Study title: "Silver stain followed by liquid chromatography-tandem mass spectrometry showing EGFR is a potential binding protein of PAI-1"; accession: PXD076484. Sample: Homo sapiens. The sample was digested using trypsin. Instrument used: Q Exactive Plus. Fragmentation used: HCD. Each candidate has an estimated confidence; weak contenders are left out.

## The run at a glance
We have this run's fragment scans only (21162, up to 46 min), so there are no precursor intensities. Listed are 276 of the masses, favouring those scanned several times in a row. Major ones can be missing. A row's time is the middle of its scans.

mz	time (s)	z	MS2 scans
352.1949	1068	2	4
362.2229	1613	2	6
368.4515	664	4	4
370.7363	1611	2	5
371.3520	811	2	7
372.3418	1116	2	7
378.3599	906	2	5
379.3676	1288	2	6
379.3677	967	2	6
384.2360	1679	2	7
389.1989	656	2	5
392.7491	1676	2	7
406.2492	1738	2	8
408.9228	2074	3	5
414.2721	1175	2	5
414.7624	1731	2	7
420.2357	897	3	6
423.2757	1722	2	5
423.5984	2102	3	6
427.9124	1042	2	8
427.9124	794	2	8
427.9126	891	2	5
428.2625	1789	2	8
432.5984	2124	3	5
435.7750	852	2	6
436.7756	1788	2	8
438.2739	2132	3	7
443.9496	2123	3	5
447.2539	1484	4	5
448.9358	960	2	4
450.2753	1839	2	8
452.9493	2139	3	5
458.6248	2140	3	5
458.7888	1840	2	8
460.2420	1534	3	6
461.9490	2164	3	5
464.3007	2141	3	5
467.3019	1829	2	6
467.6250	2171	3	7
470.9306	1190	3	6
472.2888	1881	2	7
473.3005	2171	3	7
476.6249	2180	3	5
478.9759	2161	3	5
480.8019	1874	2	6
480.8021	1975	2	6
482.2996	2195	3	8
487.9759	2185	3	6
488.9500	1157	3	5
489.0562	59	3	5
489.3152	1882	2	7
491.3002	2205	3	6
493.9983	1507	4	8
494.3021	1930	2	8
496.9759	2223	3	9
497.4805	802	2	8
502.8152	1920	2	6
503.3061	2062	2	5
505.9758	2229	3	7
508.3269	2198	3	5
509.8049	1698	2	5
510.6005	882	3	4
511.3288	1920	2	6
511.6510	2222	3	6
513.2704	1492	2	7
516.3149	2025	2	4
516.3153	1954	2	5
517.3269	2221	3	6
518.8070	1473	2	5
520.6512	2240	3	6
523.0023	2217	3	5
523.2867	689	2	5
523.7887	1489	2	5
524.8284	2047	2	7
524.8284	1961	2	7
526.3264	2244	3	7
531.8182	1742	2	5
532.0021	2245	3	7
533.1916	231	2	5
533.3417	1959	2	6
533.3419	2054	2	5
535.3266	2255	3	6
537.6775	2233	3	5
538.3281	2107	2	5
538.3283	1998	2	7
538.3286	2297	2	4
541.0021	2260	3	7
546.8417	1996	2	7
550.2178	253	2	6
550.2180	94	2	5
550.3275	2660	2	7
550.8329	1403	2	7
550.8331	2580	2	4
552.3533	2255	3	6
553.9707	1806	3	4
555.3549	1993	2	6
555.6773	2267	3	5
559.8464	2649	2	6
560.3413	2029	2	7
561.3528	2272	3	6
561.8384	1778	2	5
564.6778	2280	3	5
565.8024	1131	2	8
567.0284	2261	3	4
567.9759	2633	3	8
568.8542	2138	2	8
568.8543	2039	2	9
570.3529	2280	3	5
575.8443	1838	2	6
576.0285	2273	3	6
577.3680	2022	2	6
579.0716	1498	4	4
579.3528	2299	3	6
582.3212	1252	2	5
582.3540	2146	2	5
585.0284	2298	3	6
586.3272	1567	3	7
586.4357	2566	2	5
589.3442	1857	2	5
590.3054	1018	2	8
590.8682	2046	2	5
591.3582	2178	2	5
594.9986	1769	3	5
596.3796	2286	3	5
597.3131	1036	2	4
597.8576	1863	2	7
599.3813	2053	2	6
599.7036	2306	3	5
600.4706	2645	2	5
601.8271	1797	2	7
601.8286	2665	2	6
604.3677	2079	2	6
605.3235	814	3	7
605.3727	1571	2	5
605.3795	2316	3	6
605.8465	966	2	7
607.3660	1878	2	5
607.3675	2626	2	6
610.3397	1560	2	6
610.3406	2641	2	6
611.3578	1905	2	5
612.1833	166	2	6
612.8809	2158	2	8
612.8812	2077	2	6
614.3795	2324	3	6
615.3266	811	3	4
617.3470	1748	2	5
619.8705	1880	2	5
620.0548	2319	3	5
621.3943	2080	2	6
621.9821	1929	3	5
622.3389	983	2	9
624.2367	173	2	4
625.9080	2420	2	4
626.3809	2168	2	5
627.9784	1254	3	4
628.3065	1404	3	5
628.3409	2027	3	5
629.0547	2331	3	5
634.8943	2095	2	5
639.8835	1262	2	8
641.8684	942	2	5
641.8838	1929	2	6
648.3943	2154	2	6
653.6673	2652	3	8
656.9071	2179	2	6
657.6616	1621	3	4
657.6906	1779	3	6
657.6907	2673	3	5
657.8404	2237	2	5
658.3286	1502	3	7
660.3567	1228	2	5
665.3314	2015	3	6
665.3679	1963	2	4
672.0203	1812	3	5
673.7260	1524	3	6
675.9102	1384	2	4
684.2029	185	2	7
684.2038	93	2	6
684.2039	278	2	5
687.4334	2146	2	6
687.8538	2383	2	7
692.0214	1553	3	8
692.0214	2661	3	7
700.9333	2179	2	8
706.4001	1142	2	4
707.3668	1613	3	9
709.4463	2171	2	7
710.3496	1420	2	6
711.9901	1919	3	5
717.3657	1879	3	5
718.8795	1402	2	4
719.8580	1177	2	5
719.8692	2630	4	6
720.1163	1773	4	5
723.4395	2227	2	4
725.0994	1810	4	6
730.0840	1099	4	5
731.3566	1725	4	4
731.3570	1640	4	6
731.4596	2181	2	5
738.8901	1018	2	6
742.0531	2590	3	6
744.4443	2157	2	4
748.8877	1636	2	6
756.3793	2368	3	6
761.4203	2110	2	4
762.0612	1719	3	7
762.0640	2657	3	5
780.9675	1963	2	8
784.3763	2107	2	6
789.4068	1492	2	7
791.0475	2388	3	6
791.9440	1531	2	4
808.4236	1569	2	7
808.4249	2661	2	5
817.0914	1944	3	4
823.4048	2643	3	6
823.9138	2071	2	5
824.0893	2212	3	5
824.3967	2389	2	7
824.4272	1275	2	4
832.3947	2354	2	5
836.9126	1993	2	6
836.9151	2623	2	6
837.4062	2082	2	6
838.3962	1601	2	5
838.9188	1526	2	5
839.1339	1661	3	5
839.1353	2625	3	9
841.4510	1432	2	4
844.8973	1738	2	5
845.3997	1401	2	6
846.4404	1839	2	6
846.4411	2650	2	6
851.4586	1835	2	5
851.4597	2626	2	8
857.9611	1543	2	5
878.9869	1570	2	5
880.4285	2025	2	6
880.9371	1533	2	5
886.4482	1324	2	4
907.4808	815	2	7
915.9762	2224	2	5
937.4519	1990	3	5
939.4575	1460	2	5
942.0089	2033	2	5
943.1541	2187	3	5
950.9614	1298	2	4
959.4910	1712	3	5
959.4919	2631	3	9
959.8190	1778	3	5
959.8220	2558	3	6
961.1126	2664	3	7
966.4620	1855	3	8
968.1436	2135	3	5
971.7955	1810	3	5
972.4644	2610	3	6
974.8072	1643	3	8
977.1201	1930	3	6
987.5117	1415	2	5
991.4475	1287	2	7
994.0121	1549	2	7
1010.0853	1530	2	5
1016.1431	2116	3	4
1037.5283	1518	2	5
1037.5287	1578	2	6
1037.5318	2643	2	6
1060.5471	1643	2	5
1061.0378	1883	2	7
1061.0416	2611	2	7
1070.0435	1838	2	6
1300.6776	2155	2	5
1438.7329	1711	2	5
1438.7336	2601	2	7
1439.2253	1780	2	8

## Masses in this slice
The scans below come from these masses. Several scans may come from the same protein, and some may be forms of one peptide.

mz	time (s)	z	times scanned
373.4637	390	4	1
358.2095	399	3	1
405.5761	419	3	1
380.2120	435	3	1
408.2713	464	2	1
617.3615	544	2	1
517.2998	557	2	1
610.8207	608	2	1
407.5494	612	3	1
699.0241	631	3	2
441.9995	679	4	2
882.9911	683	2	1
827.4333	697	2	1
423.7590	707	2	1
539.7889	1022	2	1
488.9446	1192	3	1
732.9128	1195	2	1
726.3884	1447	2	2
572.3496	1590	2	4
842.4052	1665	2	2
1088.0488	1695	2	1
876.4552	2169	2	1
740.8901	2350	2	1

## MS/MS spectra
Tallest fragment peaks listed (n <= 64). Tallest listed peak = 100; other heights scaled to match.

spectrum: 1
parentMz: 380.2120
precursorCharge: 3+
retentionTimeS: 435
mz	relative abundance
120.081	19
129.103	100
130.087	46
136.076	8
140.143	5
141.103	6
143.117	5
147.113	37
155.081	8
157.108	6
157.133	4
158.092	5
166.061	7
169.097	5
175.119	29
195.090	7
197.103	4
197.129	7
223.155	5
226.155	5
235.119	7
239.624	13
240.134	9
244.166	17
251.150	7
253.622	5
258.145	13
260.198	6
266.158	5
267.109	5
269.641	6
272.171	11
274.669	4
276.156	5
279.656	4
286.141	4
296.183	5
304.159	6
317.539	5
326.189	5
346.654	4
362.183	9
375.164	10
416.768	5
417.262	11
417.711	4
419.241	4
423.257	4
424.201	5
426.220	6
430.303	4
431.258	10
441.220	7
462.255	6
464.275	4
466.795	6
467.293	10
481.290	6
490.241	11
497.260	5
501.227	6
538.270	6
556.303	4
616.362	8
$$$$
What each peak is:
* 147.113 = y_1
* 260.198 = y_2
* 430.303 = y_4
* 616.362 = y_6
* 129.103 = y_1-H2O
* 130.087 = y_1-NH3
* 497.260 = y_9-NH3++
* 240.134 = b_2-NH3
* 253.622 = b_4-NH3++
* 346.654 = b_6-NH3++
* 375.164 = b_7-NH3++
* 286.141 = internal DGL
ID: KQEHADGLLK, likely, 65%

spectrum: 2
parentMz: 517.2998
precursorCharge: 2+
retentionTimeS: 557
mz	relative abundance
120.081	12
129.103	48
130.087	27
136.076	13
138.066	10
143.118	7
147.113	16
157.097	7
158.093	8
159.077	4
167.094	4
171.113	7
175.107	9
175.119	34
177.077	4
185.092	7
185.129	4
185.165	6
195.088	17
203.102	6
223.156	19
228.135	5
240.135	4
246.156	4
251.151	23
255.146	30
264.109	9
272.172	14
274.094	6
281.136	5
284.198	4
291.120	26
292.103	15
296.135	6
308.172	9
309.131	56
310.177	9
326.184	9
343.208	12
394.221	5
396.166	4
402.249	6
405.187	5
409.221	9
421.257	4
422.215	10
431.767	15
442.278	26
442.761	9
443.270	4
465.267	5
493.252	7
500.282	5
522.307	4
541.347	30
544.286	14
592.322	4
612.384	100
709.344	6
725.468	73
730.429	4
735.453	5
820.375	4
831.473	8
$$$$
What each peak is:
* 175.119 = y_1
* 272.172 = y_2
* 343.208 = y_3
* 442.278 = y_4
* 541.347 = y_5
* 612.384 = y_6
* 725.468 = y_7
* 431.767 = y_8++
* 309.131 = b_3
* 422.215 = b_4
* 493.252 = b_5
* 592.322 = b_6
* 158.093 = y_1-NH3
* 255.146 = y_2-NH3
* 326.184 = y_3-NH3
* 291.120 = b_3-H2O
* 292.103 = b_3-NH3
* 405.187 = b_4-NH3
* 281.136 = a_3
* 394.221 = a_4
* 143.118 = internal AV-CO
* 167.094 = internal GH-CO
* 171.113 = internal AV
* 185.129 = internal LA
* 195.088 = internal GH
* 223.156 = internal HL-CO
* 251.151 = internal HL
* 284.198 = internal LAV
* 308.172 = internal GHL
* 421.257 = internal HLAV
ID: NGHLAVVAPR, near certain, 99%

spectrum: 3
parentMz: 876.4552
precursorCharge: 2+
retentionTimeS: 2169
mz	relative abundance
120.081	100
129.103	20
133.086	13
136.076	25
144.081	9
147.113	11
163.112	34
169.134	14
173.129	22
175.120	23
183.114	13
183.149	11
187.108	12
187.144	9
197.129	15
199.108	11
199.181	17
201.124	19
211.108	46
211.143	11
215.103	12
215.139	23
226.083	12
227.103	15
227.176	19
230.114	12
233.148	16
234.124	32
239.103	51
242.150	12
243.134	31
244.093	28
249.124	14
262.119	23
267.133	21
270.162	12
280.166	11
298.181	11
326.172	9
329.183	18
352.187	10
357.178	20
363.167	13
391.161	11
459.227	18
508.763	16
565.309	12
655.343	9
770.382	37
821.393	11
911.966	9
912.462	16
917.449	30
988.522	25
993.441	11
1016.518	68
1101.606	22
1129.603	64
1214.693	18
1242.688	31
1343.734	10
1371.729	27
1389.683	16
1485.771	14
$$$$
What each peak is:
* 267.133 = y_2
* 770.382 = b_7
* 917.449 = b_8
* 459.227 = b_8++
* 1016.518 = b_9
* 508.763 = b_9++
* 1129.603 = b_10
* 565.309 = b_10++
* 1242.688 = b_11
* 1371.729 = b_12
* 1485.771 = b_13
* 249.124 = y_2-H2O
* 363.167 = y_3-H2O
* 988.522 = a_9
* 1101.606 = a_10
* 1214.693 = a_11
* 1343.734 = a_12
* 357.178 = internal LEN
* 391.161 = internal QDF
* 120.081 = immonium F
ID: DRVGVQDFVLLENFT, near certain, 99%

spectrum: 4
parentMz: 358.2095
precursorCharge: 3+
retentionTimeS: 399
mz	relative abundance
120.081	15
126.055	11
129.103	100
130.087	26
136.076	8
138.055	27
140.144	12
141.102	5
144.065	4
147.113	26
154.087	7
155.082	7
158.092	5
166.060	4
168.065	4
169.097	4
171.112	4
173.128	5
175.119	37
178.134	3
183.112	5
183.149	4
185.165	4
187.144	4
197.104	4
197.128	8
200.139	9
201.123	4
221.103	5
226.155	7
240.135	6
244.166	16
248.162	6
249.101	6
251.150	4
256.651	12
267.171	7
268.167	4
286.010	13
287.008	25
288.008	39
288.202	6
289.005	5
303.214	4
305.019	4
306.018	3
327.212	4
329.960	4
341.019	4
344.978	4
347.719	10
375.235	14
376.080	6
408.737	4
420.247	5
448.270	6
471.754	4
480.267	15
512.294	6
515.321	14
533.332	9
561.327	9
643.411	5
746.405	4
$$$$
What each peak is:
* 175.119 = y_1
* 288.202 = y_2
* 375.235 = y_3
* 512.294 = y_4
* 256.651 = y_4++
* 746.405 = y_6
* 480.267 = y_8++
* 171.112 = b_2
* 327.212 = b_3
* 561.327 = b_5
* 158.092 = y_1-NH3
* 471.754 = y_8-NH3++
* 533.332 = a_5
ID: LGRPHHSIR, near certain, 99%

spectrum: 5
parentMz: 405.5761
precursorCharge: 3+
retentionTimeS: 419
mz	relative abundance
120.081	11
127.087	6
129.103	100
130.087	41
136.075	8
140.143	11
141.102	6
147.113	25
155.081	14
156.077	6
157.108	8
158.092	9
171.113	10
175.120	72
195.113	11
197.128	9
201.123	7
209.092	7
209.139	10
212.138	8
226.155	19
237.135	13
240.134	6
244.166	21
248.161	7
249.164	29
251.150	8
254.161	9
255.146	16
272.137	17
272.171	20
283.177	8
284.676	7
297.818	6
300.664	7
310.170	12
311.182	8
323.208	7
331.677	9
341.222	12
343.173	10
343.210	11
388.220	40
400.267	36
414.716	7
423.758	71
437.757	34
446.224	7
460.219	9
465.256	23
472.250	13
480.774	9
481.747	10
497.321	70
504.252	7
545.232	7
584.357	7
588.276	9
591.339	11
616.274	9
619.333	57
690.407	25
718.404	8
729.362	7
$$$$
What each peak is:
* 175.120 = y_1
* 400.267 = y_3
* 497.321 = y_4
* 249.164 = y_4++
* 254.161 = b_2
* 311.182 = b_3
* 465.256 = b_5
* 619.333 = b_7
* 310.170 = b_7++
* 718.404 = b_8
* 157.108 = y_1-H2O
* 158.092 = y_1-NH3
* 237.135 = b_2-NH3
* 591.339 = a_7
* 690.407 = a_8
* 323.208 = internal PPK
ID: RPGPGPGVPPKR, near certain, 98%

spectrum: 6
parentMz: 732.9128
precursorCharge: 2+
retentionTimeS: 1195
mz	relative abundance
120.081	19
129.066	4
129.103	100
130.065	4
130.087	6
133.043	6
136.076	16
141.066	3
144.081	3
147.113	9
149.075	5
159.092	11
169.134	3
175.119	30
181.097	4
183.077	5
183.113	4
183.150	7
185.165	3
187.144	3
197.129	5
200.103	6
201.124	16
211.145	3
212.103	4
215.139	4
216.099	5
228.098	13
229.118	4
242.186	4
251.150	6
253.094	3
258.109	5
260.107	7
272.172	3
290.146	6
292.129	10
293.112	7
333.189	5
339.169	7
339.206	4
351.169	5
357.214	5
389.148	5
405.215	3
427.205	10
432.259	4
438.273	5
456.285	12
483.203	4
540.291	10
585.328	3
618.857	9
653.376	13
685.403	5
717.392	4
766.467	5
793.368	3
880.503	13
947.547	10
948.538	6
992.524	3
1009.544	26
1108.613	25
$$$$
What each peak is:
* 175.119 = y_1
* 290.146 = y_2
* 427.205 = y_3
* 540.291 = y_4
* 653.376 = y_5
* 880.503 = y_7
* 1009.544 = y_8
* 1108.613 = y_9
* 618.857 = y_10++
* 229.118 = b_2
* 357.214 = b_3
* 456.285 = b_4
* 585.328 = b_5
* 992.524 = y_8-NH3
* 339.206 = b_3-H2O
* 438.273 = b_4-H2O
* 201.124 = a_2
ID: DLKVENILLHDR, near certain, 99%

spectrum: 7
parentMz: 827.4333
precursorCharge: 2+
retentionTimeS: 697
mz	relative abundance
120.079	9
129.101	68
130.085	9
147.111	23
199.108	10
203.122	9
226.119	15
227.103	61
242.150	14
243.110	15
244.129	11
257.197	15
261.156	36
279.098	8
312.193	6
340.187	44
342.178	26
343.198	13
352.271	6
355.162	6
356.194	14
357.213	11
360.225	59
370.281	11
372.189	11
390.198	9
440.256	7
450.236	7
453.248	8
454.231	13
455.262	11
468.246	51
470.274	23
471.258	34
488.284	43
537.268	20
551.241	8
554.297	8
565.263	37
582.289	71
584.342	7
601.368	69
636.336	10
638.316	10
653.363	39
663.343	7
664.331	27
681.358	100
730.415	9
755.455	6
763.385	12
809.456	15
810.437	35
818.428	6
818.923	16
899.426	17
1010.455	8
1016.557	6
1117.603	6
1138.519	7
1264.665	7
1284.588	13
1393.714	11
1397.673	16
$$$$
What each peak is:
* 147.111 = y_1
* 261.156 = y_2
* 390.198 = y_3
* 537.268 = y_4
* 638.316 = y_5
* 899.426 = y_8
* 1284.588 = y_11
* 1397.673 = y_12
* 763.385 = y_13++
* 257.197 = b_2
* 370.281 = b_3
* 1016.557 = b_9
* 1117.603 = b_10
* 1264.665 = b_11
* 1393.714 = b_12
* 130.085 = y_1-NH3
* 244.129 = y_2-NH3
* 372.189 = y_3-H2O
* 1010.455 = y_9-NH3
* 1138.519 = y_10-NH3
* 352.271 = b_3-H2O
* 818.428 = prec-H2O++
* 818.923 = prec-NH3++
* 243.110 = internal QGG
* 120.079 = immonium F
ID: KKIEQQGGFTFENK, near certain, 99%

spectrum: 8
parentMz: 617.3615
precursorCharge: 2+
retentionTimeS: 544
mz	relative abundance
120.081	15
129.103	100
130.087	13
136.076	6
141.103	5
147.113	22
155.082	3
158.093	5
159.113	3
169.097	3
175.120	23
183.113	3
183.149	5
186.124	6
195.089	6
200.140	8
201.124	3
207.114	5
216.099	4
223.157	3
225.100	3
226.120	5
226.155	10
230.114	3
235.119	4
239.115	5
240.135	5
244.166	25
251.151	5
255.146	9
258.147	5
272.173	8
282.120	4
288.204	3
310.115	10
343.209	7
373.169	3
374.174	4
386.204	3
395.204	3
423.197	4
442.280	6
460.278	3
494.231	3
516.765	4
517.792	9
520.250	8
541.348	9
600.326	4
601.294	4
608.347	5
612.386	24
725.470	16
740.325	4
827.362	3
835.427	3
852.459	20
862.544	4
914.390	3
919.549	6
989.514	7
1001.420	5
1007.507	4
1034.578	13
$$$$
Relative to scan 2, this peptide measures about 200.12 Da heavier. Recurring here: that scan's y_1, y_2, y_3, y_4, y_5, y_6 and y_7.
What each peak is:
* 175.120 = y_1
* 272.173 = y_2
* 343.209 = y_3
* 442.280 = y_4
* 541.348 = y_5
* 612.386 = y_6
* 725.470 = y_7
* 919.549 = y_9
* 460.278 = y_9++
* 1034.578 = y_10
* 517.792 = y_10++
* 200.140 = b_2
* 158.093 = y_1-NH3
* 255.146 = y_2-NH3
* 183.113 = b_2-NH3
* 310.115 = internal N(deam)GH
* 423.197 = internal N(deam)GHL
ID: AKN(deam)GHLAVVAPR, near certain, 99%

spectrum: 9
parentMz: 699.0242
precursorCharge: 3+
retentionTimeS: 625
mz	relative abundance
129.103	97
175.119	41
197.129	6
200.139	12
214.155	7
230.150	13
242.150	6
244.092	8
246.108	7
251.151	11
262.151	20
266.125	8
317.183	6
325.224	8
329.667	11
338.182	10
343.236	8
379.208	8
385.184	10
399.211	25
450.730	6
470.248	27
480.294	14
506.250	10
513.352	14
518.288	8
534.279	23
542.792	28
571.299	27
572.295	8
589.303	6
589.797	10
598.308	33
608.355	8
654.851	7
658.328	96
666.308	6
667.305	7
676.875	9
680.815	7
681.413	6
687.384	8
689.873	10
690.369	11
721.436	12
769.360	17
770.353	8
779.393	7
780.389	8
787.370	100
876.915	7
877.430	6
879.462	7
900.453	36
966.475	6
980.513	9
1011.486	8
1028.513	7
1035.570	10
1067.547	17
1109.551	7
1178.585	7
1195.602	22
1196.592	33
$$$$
What each peak is:
* 175.119 = y_1
* 262.151 = y_2
* 399.211 = y_3
* 470.248 = y_4
* 571.299 = y_5
* 658.328 = y_6
* 329.667 = y_6++
* 787.370 = y_7
* 900.453 = y_8
* 450.730 = y_8++
* 1028.513 = y_9
* 876.915 = y_16++
* 230.150 = b_2
* 343.236 = b_3
* 480.294 = b_4
* 608.355 = b_5
* 721.436 = b_6
* 1067.547 = b_10
* 534.279 = b_10++
* 1195.602 = b_11
* 598.308 = b_11++
* 654.851 = b_12++
* 769.360 = y_7-H2O
* 385.184 = y_7-H2O++
* 1011.486 = y_9-NH3
* 506.250 = y_9-NH3++
* 325.224 = b_3-H2O
* 1178.585 = b_11-NH3
* 589.303 = b_11-H2O++
* 589.797 = b_11-NH3++
* 214.155 = internal QL-CO
* 242.150 = internal QL
* 244.092 = internal DQ
* 251.151 = internal LH
* 266.125 = internal HQ
* 379.208 = internal LHQ
ID: TKLHQLSGSDQLESTAHSR, near certain, 98%

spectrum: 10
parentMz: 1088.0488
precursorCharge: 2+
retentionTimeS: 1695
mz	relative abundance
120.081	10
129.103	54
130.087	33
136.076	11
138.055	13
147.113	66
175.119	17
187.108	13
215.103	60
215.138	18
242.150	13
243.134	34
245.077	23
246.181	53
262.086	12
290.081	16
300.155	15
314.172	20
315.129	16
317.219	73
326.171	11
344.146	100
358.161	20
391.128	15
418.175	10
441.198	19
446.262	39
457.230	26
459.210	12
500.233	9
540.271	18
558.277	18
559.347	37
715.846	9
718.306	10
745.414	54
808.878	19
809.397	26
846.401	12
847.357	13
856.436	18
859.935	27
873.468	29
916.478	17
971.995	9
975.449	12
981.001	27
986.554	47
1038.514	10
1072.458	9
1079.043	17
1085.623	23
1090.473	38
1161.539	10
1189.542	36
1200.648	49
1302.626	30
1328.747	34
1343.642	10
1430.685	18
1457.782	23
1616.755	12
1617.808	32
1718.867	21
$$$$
What each peak is:
* 147.113 = y_1
* 246.181 = y_2
* 317.219 = y_3
* 446.262 = y_4
* 559.347 = y_5
* 745.414 = y_7
* 873.468 = y_8
* 986.554 = y_9
* 1085.623 = y_10
* 1200.648 = y_11
* 1328.747 = y_12
* 1457.782 = y_13
* 1617.808 = y_14
* 1718.867 = y_15
* 859.935 = y_15++
* 916.478 = y_16++
* 981.001 = y_17++
* 1038.514 = y_18++
* 215.103 = b_2
* 344.146 = b_3
* 457.230 = b_4
* 558.277 = b_5
* 718.306 = b_6
* 847.357 = b_7
* 975.449 = b_8
* 1090.473 = b_9
* 1189.542 = b_10
* 1302.626 = b_11
* 1430.685 = b_12
* 715.846 = b_12++
* 1616.755 = b_14
* 808.878 = b_14++
* 129.103 = y_1-H2O
* 130.087 = y_1-NH3
* 856.436 = y_8-NH3
* 971.995 = y_17-H2O++
* 540.271 = b_5-H2O
* 1072.458 = b_9-H2O
* 187.108 = a_2
* 1161.539 = a_10
* 1079.043 = prec-H2O++
* 215.138 = internal LT
* 242.150 = internal LQ
* 243.134 = internal EL
* 245.077 = internal DE
* 262.086 = internal TC(cam)
* 290.081 = internal C(cam)E
* 300.155 = internal GEL
* 314.172 = internal LEA
* 315.129 = internal QGE
* 358.161 = internal DEL
* 391.128 = internal TC(cam)E
* 418.175 = internal C(cam)EK
* 459.210 = internal DELT
ID: VDELTC(cam)EKDVLQGELEAVK, near certain, 99%

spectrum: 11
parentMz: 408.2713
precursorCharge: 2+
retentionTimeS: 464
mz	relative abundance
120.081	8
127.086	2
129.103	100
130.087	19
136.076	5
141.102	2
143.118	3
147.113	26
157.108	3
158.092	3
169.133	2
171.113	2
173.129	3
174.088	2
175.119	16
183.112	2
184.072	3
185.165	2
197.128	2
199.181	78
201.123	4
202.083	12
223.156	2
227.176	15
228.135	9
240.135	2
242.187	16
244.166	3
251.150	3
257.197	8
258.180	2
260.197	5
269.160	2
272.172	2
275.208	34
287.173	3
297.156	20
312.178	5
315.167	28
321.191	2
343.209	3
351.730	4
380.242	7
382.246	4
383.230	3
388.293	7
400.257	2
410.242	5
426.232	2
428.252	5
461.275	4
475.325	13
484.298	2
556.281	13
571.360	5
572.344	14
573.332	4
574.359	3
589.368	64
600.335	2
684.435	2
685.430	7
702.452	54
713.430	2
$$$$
What each peak is:
* 147.113 = y_1
* 275.208 = y_2
* 388.293 = y_3
* 475.325 = y_4
* 589.368 = y_5
* 702.452 = y_6
* 351.730 = y_6++
* 227.176 = b_2
* 428.252 = b_4
* 129.103 = y_1-H2O
* 130.087 = y_1-NH3
* 257.197 = y_2-H2O
* 258.180 = y_2-NH3
* 571.360 = y_5-H2O
* 572.344 = y_5-NH3
* 684.435 = y_6-H2O
* 685.430 = y_6-NH3
* 410.242 = b_4-H2O
* 199.181 = a_2
* 400.257 = a_4
* 173.129 = internal SL-CO
* 174.088 = internal NS-CO
* 183.112 = internal SL-H2O
* 184.072 = internal NS-H2O
* 201.123 = internal SL
* 202.083 = internal NS
* 228.135 = internal LN
* 242.187 = internal LK
* 297.156 = internal LNS-H2O
* 315.167 = internal LNS
ID: ILNSLKK, near certain, 99%

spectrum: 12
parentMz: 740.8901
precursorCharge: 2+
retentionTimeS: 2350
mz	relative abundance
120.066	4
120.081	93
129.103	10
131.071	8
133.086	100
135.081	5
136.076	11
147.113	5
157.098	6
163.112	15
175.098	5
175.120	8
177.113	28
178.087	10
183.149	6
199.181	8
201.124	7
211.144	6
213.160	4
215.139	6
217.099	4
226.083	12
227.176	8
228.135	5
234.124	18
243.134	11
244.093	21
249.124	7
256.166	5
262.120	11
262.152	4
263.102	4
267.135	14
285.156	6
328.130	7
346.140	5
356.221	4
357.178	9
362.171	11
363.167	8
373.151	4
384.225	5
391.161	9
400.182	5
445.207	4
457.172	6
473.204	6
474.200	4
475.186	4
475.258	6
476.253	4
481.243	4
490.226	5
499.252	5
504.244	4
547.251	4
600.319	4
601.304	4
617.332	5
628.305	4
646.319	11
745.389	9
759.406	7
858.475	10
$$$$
Compared with scan 3, this peptide measures about 271.13 Da lighter. Shared peaks include scan 3's y_2. Shifted by that mass: that scan's b_7 to 499.252 (b_5 here), b_8 to 646.319 (b_6 here), b_9 to 745.389 (b_7 here), b_10 to 858.475 (b_8 here).
What each peak is:
* 120.066 = y_1
* 267.135 = y_2
* 157.098 = b_2
* 256.166 = b_3
* 384.225 = b_4
* 499.252 = b_5
* 646.319 = b_6
* 745.389 = b_7
* 858.475 = b_8
* 249.124 = y_2-H2O
* 363.167 = y_3-H2O
* 481.243 = b_5-H2O
* 628.305 = b_6-H2O
* 129.103 = a_2
* 285.156 = internal GVQ
* 356.221 = internal LLE
* 357.178 = internal LEN
* 362.171 = internal DFV
* 391.161 = internal QDF
* 400.182 = internal GVQD
* 475.258 = internal DFVL
* 504.244 = internal LENF
* 120.081 = immonium F
ID: VGVQDFVLLENFT, near certain, 99%

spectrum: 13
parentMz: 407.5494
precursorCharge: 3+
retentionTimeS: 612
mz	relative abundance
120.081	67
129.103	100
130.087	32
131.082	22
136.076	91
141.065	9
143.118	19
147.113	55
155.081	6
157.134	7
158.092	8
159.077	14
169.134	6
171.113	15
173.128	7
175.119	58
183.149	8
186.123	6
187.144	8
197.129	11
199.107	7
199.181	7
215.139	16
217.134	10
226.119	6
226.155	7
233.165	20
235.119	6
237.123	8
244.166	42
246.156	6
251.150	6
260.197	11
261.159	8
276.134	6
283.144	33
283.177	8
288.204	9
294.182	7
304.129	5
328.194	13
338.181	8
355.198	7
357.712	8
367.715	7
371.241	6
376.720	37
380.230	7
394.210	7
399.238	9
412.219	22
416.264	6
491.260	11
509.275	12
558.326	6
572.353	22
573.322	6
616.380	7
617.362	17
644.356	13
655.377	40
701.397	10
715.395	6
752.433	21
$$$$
What each peak is:
* 147.113 = y_1
* 244.166 = y_2
* 558.326 = y_5
* 655.377 = y_6
* 328.194 = y_6++
* 752.433 = y_7
* 376.720 = y_7++
* 159.077 = b_2
* 129.103 = y_1-H2O
* 130.087 = y_1-NH3
* 226.155 = y_2-H2O
* 355.198 = y_3-H2O
* 367.715 = y_7-H2O++
* 141.065 = b_2-H2O
* 304.129 = b_3-H2O
* 131.082 = a_2
* 155.081 = internal PG
* 186.123 = internal GK
* 283.177 = internal PGK
* 380.230 = internal PPGK
* 412.219 = internal PGKE
* 509.275 = internal PPGKE
* 120.081 = immonium F
* 136.076 = immonium Y
ID: GTYFPPGKEPK, near certain, 99%

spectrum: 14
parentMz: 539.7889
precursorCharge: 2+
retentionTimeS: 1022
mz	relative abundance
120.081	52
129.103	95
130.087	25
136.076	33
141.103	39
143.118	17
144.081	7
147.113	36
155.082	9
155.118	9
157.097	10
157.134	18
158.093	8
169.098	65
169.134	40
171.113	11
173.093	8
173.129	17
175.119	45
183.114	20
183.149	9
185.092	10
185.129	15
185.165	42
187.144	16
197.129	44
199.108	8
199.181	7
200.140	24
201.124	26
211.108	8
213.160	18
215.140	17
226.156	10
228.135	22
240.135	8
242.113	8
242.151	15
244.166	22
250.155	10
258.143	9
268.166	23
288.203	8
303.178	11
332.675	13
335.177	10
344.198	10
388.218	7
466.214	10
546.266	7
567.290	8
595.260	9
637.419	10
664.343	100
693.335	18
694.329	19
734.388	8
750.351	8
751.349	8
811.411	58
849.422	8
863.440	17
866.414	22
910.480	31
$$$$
What each peak is:
* 147.113 = y_1
* 335.177 = y_3
* 466.214 = y_4
* 595.260 = y_5
* 694.329 = y_6
* 866.414 = y_8
* 213.160 = b_2
* 129.103 = y_1-H2O
* 130.087 = y_1-NH3
* 185.165 = a_2
ID: VLTAVEMGMK, very likely, 90%

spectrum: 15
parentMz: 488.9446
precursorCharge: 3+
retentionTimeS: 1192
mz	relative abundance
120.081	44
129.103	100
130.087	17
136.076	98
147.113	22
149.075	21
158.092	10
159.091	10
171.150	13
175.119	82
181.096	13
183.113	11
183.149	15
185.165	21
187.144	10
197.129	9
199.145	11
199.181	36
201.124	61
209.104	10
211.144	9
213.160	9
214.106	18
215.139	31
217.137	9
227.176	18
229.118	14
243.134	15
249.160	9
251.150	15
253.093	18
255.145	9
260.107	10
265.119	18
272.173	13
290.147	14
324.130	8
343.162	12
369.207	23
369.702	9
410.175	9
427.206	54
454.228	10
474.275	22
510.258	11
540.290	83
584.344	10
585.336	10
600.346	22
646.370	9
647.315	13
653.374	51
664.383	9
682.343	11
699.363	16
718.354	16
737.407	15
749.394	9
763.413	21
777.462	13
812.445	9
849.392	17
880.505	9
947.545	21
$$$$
Same neutral mass as scan 6, at another charge and at about the same time. The peaks in common include that scan's b_2, b_5, y_1, y_2, y_3, y_4, y_5 and y_7.
What each peak is:
* 175.119 = y_1
* 290.147 = y_2
* 427.206 = y_3
* 214.106 = y_3++
* 540.290 = y_4
* 653.374 = y_5
* 880.505 = y_7
* 229.118 = b_2
* 585.336 = b_5
* 699.363 = b_6
* 812.445 = b_7
* 158.092 = y_1-NH3
* 410.175 = y_3-NH3
* 682.343 = b_6-NH3
* 201.124 = a_2
* 343.162 = internal VEN
ID: DLKVENILLHDR, near certain, 99%
Likely co-fragmented peptide: MQELLMAHDFTK, charge 3, m/z 488.57; its peaks: y_1 147.113, b_2 260.107, y_4 510.258, y_5 647.315, y_6 718.354, y_7 849.392

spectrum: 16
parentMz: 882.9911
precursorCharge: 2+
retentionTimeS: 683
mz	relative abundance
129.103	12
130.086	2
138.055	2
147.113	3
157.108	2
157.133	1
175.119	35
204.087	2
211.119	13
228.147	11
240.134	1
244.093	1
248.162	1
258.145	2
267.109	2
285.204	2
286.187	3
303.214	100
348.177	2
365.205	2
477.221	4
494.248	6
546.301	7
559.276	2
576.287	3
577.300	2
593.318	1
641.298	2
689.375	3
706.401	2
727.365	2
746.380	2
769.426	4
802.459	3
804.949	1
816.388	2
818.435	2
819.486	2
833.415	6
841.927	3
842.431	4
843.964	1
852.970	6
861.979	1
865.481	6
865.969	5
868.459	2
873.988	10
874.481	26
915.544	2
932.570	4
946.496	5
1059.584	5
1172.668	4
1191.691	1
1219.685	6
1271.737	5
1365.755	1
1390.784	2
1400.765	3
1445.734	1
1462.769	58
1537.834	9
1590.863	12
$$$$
What each peak is:
* 175.119 = y_1
* 303.214 = y_2
* 546.301 = y_4
* 746.380 = y_6
* 833.415 = y_7
* 946.496 = y_8
* 1059.584 = y_9
* 1172.668 = y_10
* 1271.737 = y_11
* 1400.765 = y_12
* 1537.834 = y_13
* 769.426 = y_13++
* 228.147 = b_2
* 365.205 = b_3
* 494.248 = b_4
* 593.318 = b_5
* 706.401 = b_6
* 819.486 = b_7
* 932.570 = b_8
* 1219.685 = b_11
* 1462.769 = b_13
* 1590.863 = b_14
* 157.108 = y_1-H2O
* 285.204 = y_2-H2O
* 286.187 = y_2-NH3
* 816.388 = y_7-NH3
* 211.119 = b_2-NH3
* 348.177 = b_3-NH3
* 477.221 = b_4-NH3
* 576.287 = b_5-NH3
* 689.375 = b_6-NH3
* 802.459 = b_7-NH3
* 915.544 = b_8-NH3
* 1445.734 = b_13-NH3
* 1191.691 = a_11
* 873.988 = prec-H2O++
* 874.481 = prec-NH3++
* 244.093 = internal QD
* 267.109 = internal HE
ID: ARHEVLLISAEQDKR, near certain, 99%

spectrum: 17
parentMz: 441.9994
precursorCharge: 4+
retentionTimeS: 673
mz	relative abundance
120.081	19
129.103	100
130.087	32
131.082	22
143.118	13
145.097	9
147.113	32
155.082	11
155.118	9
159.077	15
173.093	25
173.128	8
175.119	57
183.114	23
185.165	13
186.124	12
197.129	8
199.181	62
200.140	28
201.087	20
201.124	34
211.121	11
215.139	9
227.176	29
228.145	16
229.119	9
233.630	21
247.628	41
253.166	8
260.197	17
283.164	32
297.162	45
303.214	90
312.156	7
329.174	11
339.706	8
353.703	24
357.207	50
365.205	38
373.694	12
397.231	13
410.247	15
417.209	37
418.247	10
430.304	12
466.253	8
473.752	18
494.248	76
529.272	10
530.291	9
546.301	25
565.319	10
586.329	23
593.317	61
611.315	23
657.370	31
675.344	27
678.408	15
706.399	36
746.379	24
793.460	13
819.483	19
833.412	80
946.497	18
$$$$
The same neutral mass as scan 16, at another charge and at about the same time. Shared peaks include that scan's b_6, b_7, y_1, y_2, y_4, y_6, y_7 and y_8.
What each peak is:
* 175.119 = y_1
* 303.214 = y_2
* 546.301 = y_4
* 675.344 = y_5
* 746.379 = y_6
* 373.694 = y_6++
* 833.412 = y_7
* 417.209 = y_7++
* 946.497 = y_8
* 473.752 = y_8++
* 530.291 = y_9++
* 565.319 = y_14+++
* 228.145 = b_2
* 365.205 = b_3
* 494.248 = b_4
* 247.628 = b_4++
* 593.317 = b_5
* 297.162 = b_5++
* 706.399 = b_6
* 353.703 = b_6++
* 819.483 = b_7
* 410.247 = b_7++
* 529.272 = y_4-NH3
* 329.174 = y_5-H2O++
* 211.121 = b_2-NH3
* 466.253 = a_4
* 678.408 = a_6
* 131.082 = internal SA-CO
* 159.077 = internal SA
* 173.093 = internal AE-CO
* 173.128 = internal IS-CO
* 183.114 = internal IS-H2O
* 199.181 = internal LL-CO
* 201.087 = internal AE
* 201.124 = internal IS
* 227.176 = internal LL
* 229.119 = internal EV
ID: ARHEVLLISAEQDKR, near certain, 99%

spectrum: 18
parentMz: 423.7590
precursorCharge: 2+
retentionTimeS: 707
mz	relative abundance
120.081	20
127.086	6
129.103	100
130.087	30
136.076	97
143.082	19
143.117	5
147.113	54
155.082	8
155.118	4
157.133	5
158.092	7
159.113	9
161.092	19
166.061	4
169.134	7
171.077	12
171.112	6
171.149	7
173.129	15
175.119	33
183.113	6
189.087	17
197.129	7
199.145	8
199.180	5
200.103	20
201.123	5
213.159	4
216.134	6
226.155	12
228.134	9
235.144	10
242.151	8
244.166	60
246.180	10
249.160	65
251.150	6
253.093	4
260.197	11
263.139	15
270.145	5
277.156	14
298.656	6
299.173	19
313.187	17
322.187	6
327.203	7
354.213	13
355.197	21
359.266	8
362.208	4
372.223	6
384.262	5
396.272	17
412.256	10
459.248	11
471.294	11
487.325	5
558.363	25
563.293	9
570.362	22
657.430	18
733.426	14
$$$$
What each peak is:
* 147.113 = y_1
* 244.166 = y_2
* 372.223 = y_3
* 471.294 = y_4
* 570.362 = y_5
* 733.426 = y_6
* 277.156 = b_2
* 129.103 = y_1-H2O
* 130.087 = y_1-NH3
* 226.155 = y_2-H2O
* 354.213 = y_3-H2O
* 355.197 = y_3-NH3
* 249.160 = a_2
* 327.203 = internal VVQ
* 362.208 = internal YVV
* 136.076 = immonium Y
ID: IYVVQPK, near certain, 99%

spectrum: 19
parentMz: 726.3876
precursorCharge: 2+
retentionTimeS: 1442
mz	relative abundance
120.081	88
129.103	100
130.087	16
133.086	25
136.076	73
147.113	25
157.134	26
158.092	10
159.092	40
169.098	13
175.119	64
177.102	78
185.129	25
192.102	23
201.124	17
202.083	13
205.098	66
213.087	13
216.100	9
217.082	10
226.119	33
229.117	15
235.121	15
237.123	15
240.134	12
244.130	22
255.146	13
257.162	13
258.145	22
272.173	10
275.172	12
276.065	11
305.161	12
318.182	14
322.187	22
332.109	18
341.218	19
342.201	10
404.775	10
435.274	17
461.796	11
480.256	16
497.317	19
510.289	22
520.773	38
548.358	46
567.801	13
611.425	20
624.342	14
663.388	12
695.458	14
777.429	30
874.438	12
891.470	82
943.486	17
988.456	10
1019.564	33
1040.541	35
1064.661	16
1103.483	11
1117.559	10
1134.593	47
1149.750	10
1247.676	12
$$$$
What each peak is:
* 175.119 = y_1
* 322.187 = y_2
* 435.274 = y_3
* 548.358 = y_4
* 663.388 = y_5
* 777.429 = y_6
* 891.470 = y_7
* 1019.564 = y_8
* 510.289 = y_8++
* 1134.593 = y_9
* 567.801 = y_9++
* 1247.676 = y_10
* 624.342 = y_10++
* 205.098 = b_2
* 318.182 = b_3
* 158.092 = y_1-NH3
* 305.161 = y_2-NH3
* 874.438 = y_7-NH3
* 1117.559 = y_9-NH3
* 177.102 = a_2
* 201.124 = internal LD-CO
* 229.117 = internal LD
* 244.130 = internal DK
* 342.201 = internal DLL
* 120.081 = immonium F
ID: GFLDKNNDLLFR, near certain, 99%

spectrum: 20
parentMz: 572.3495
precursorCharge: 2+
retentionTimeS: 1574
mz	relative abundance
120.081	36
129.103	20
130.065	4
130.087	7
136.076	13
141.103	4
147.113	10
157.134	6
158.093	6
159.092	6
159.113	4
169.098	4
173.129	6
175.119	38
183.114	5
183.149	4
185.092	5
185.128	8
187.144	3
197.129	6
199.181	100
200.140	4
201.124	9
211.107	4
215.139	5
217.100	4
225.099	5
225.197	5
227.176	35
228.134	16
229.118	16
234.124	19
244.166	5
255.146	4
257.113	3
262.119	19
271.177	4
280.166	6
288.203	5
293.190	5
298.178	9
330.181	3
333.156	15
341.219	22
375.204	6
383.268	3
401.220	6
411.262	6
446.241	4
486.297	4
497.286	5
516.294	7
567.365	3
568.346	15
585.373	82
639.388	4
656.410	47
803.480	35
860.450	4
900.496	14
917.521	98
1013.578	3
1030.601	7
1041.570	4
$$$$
What each peak is:
* 175.119 = y_1
* 288.203 = y_2
* 585.373 = y_5
* 293.190 = y_5++
* 656.410 = y_6
* 803.480 = y_7
* 917.521 = y_8
* 1030.601 = y_9
* 227.176 = b_2
* 341.219 = b_3
* 158.093 = y_1-NH3
* 271.177 = y_2-NH3
* 567.365 = y_5-H2O
* 568.346 = y_5-NH3
* 639.388 = y_6-NH3
* 900.496 = y_8-NH3
* 1013.578 = y_9-NH3
* 199.181 = a_2
* 141.103 = internal AP-CO
* 169.098 = internal AP
* 173.129 = internal SL-CO
* 183.114 = internal SL-H2O
* 185.092 = internal PS
* 200.140 = internal IN-CO
* 201.124 = internal SL
* 228.134 = internal IN
* 234.124 = internal NF-CO
* 262.119 = internal NF
* 280.166 = internal PSL-H2O
* 298.178 = internal PSL
* 333.156 = internal NFA
* 375.204 = internal INF
* 411.262 = internal PSLL
* 446.241 = internal INFA
* 120.081 = immonium F
ID: IINFAPSLLR, near certain, 99%

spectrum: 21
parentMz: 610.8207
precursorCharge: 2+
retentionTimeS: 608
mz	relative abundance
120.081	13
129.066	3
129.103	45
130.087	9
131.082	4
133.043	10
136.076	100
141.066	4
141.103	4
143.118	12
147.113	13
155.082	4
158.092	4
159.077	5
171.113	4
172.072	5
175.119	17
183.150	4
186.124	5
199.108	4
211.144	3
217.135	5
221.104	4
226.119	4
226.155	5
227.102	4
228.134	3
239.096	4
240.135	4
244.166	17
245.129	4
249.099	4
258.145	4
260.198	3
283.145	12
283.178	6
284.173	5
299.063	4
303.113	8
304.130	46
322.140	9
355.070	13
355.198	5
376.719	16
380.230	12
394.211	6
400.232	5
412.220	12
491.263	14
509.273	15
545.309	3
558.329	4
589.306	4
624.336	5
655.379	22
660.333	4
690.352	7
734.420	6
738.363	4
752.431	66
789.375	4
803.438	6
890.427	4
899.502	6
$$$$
The same neutral mass as scan 13, at another charge and at about the same time. The peaks in common include that scan's b_2, y_1, y_2, y_5, y_6, y_7 and y_7++.
What each peak is:
* 147.113 = y_1
* 244.166 = y_2
* 558.329 = y_5
* 655.379 = y_6
* 752.431 = y_7
* 376.719 = y_7++
* 899.502 = y_8
* 159.077 = b_2
* 322.140 = b_3
* 129.103 = y_1-H2O
* 130.087 = y_1-NH3
* 226.155 = y_2-H2O
* 355.198 = y_3-H2O
* 734.420 = y_7-H2O
* 141.066 = b_2-H2O
* 304.130 = b_3-H2O
* 131.082 = a_2
* 155.082 = internal PG
* 186.124 = internal GK
* 199.108 = internal EP-CO
* 217.135 = internal FP-CO
* 227.102 = internal EP
* 240.135 = internal KE-H2O
* 245.129 = internal FP
* 258.145 = internal KE
* 283.178 = internal PGK
* 380.230 = internal PPGK
* 412.220 = internal PGKE
* 509.273 = internal PPGKE
* 120.081 = immonium F
* 136.076 = immonium Y
ID: GTYFPPGKEPK, near certain, 99%

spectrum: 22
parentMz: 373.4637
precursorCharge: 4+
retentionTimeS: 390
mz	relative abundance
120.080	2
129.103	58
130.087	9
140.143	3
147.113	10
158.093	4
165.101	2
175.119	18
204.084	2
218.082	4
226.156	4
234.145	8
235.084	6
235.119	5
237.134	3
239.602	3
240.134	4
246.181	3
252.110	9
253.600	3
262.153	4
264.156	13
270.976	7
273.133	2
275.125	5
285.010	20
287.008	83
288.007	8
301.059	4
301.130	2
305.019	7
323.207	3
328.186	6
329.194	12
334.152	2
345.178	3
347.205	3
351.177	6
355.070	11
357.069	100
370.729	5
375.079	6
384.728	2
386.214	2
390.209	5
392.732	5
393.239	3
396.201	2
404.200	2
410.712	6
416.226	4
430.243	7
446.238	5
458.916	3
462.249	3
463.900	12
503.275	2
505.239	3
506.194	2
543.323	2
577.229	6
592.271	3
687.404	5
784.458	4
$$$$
What each peak is:
* 147.113 = y_1
* 234.145 = y_2
* 687.404 = y_6
* 784.458 = y_7
* 392.732 = y_7++
* 351.177 = b_3
* 129.103 = y_1-H2O
* 130.087 = y_1-NH3
* 345.178 = y_3-H2O
* 334.152 = b_3-NH3
ID: VNHVEKPPKVESK, very likely, 90%

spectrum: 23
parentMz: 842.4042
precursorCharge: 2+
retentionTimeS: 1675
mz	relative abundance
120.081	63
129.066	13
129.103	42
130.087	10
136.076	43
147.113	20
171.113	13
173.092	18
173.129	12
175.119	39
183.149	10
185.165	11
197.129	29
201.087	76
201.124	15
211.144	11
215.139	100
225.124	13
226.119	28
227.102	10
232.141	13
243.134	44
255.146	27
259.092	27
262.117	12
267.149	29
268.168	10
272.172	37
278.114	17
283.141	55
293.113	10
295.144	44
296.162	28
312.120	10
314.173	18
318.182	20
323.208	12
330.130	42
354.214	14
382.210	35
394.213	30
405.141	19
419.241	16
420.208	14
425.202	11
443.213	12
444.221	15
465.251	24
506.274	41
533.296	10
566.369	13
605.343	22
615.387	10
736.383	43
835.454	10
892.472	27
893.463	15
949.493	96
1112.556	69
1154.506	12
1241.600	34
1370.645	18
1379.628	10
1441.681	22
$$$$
What each peak is:
* 175.119 = y_1
* 272.172 = y_2
* 419.241 = y_3
* 506.274 = y_4
* 605.343 = y_5
* 736.383 = y_6
* 835.454 = y_7
* 892.472 = y_8
* 949.493 = y_9
* 1112.556 = y_10
* 1241.600 = y_11
* 1370.645 = y_12
* 1441.681 = y_13
* 243.134 = b_2
* 314.173 = b_3
* 443.213 = b_4
* 255.146 = y_2-NH3
* 225.124 = b_2-H2O
* 296.162 = b_3-H2O
* 425.202 = b_4-H2O
* 215.139 = a_2
* 173.092 = internal AE-CO
* 201.087 = internal AE
* 259.092 = internal EE
* 278.114 = internal YGG
* 293.113 = internal EY
* 312.120 = internal AEE-H2O
* 330.130 = internal AEE
* 120.081 = immonium F
* 136.076 = immonium Y
ID: EIAEEYGGVMVSFPR, near certain, 99%
Likely co-fragmented peptide: FFVAVPGQVISPQSSSSGTDLTGDK, charge 3, m/z 842.09; its peaks: y_1 147.113, b_2 295.144, b_3 394.213, y_4 420.208, b_4 465.251, y_5 533.296, y_14 1379.628

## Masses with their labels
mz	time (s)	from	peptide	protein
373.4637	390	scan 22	VNHVEKPPKVESK	MAP1B
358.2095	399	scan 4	LGRPHHSIR	SPAG9
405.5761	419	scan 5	RPGPGPGVPPKR	POLD1
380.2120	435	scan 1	KQEHADGLLK (uncertain)	DDX46, if the peptide is right
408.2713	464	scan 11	ILNSLKK	DDX46 (or a close relative)
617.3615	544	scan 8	AKN(deam)GHLAVVAPR	MYO1C
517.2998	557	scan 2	NGHLAVVAPR	MYO1C
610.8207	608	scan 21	GTYFPPGKEPK	DDX46
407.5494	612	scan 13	GTYFPPGKEPK	DDX46
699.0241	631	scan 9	TKLHQLSGSDQLESTAHSR	SPAG9
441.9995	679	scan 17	ARHEVLLISAEQDKR	HDLBP
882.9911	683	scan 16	ARHEVLLISAEQDKR	HDLBP
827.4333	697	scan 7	KKIEQQGGFTFENK	IPO8
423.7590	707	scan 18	IYVVQPK	SPAG9
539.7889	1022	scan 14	VLTAVEMGMK	RIOK2
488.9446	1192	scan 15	DLKVENILLHDR	AAK1
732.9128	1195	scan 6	DLKVENILLHDR	AAK1
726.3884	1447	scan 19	GFLDKNNDLLFR	MYO1C
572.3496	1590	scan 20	IINFAPSLLR	IPO8
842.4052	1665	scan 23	EIAEEYGGVMVSFPR	HDLBP
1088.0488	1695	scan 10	VDELTC(cam)EKDVLQGELEAVK	SPAG9
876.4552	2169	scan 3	DRVGVQDFVLLENFT	MYO1C
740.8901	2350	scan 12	VGVQDFVLLENFT	MYO1C

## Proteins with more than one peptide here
- Scans 2, 3, 8, 12 and 19: 5 peptides of Unconventional myosin-Ic (MYO1C, O00159). These scans cover residues 44-58, 557-568 and 1048-1059 of its 1063 residues.
- Scans 4, 9, 10 and 18: 4 peptides of C-Jun-amino-terminal kinase-interacting protein 4 (SPAG9, O60271). These scans cover residues 177-195, 438-456, 1043-1051 and 1068-1074 of its 1321 residues.
- Scans 7 and 20: 2 peptides of Importin-8 (IPO8, O15397). These scans cover residues 32-41 and 1009-1022 of its 1037 residues.
- Scans 11, 13 and 21: 2 peptides of Probable ATP-dependent RNA helicase DDX46 (DDX46, Q7L014). These scans cover residues 383-389 and 970-980 of its 1031 residues. 1 of the peptides could also come from a close relative. Scan 1 may belong here too.
- Scans 16, 17 and 23: 2 peptides of Vigilin (HDLBP, Q00341). These scans cover residues 208-222 and 825-839 of its 1268 residues.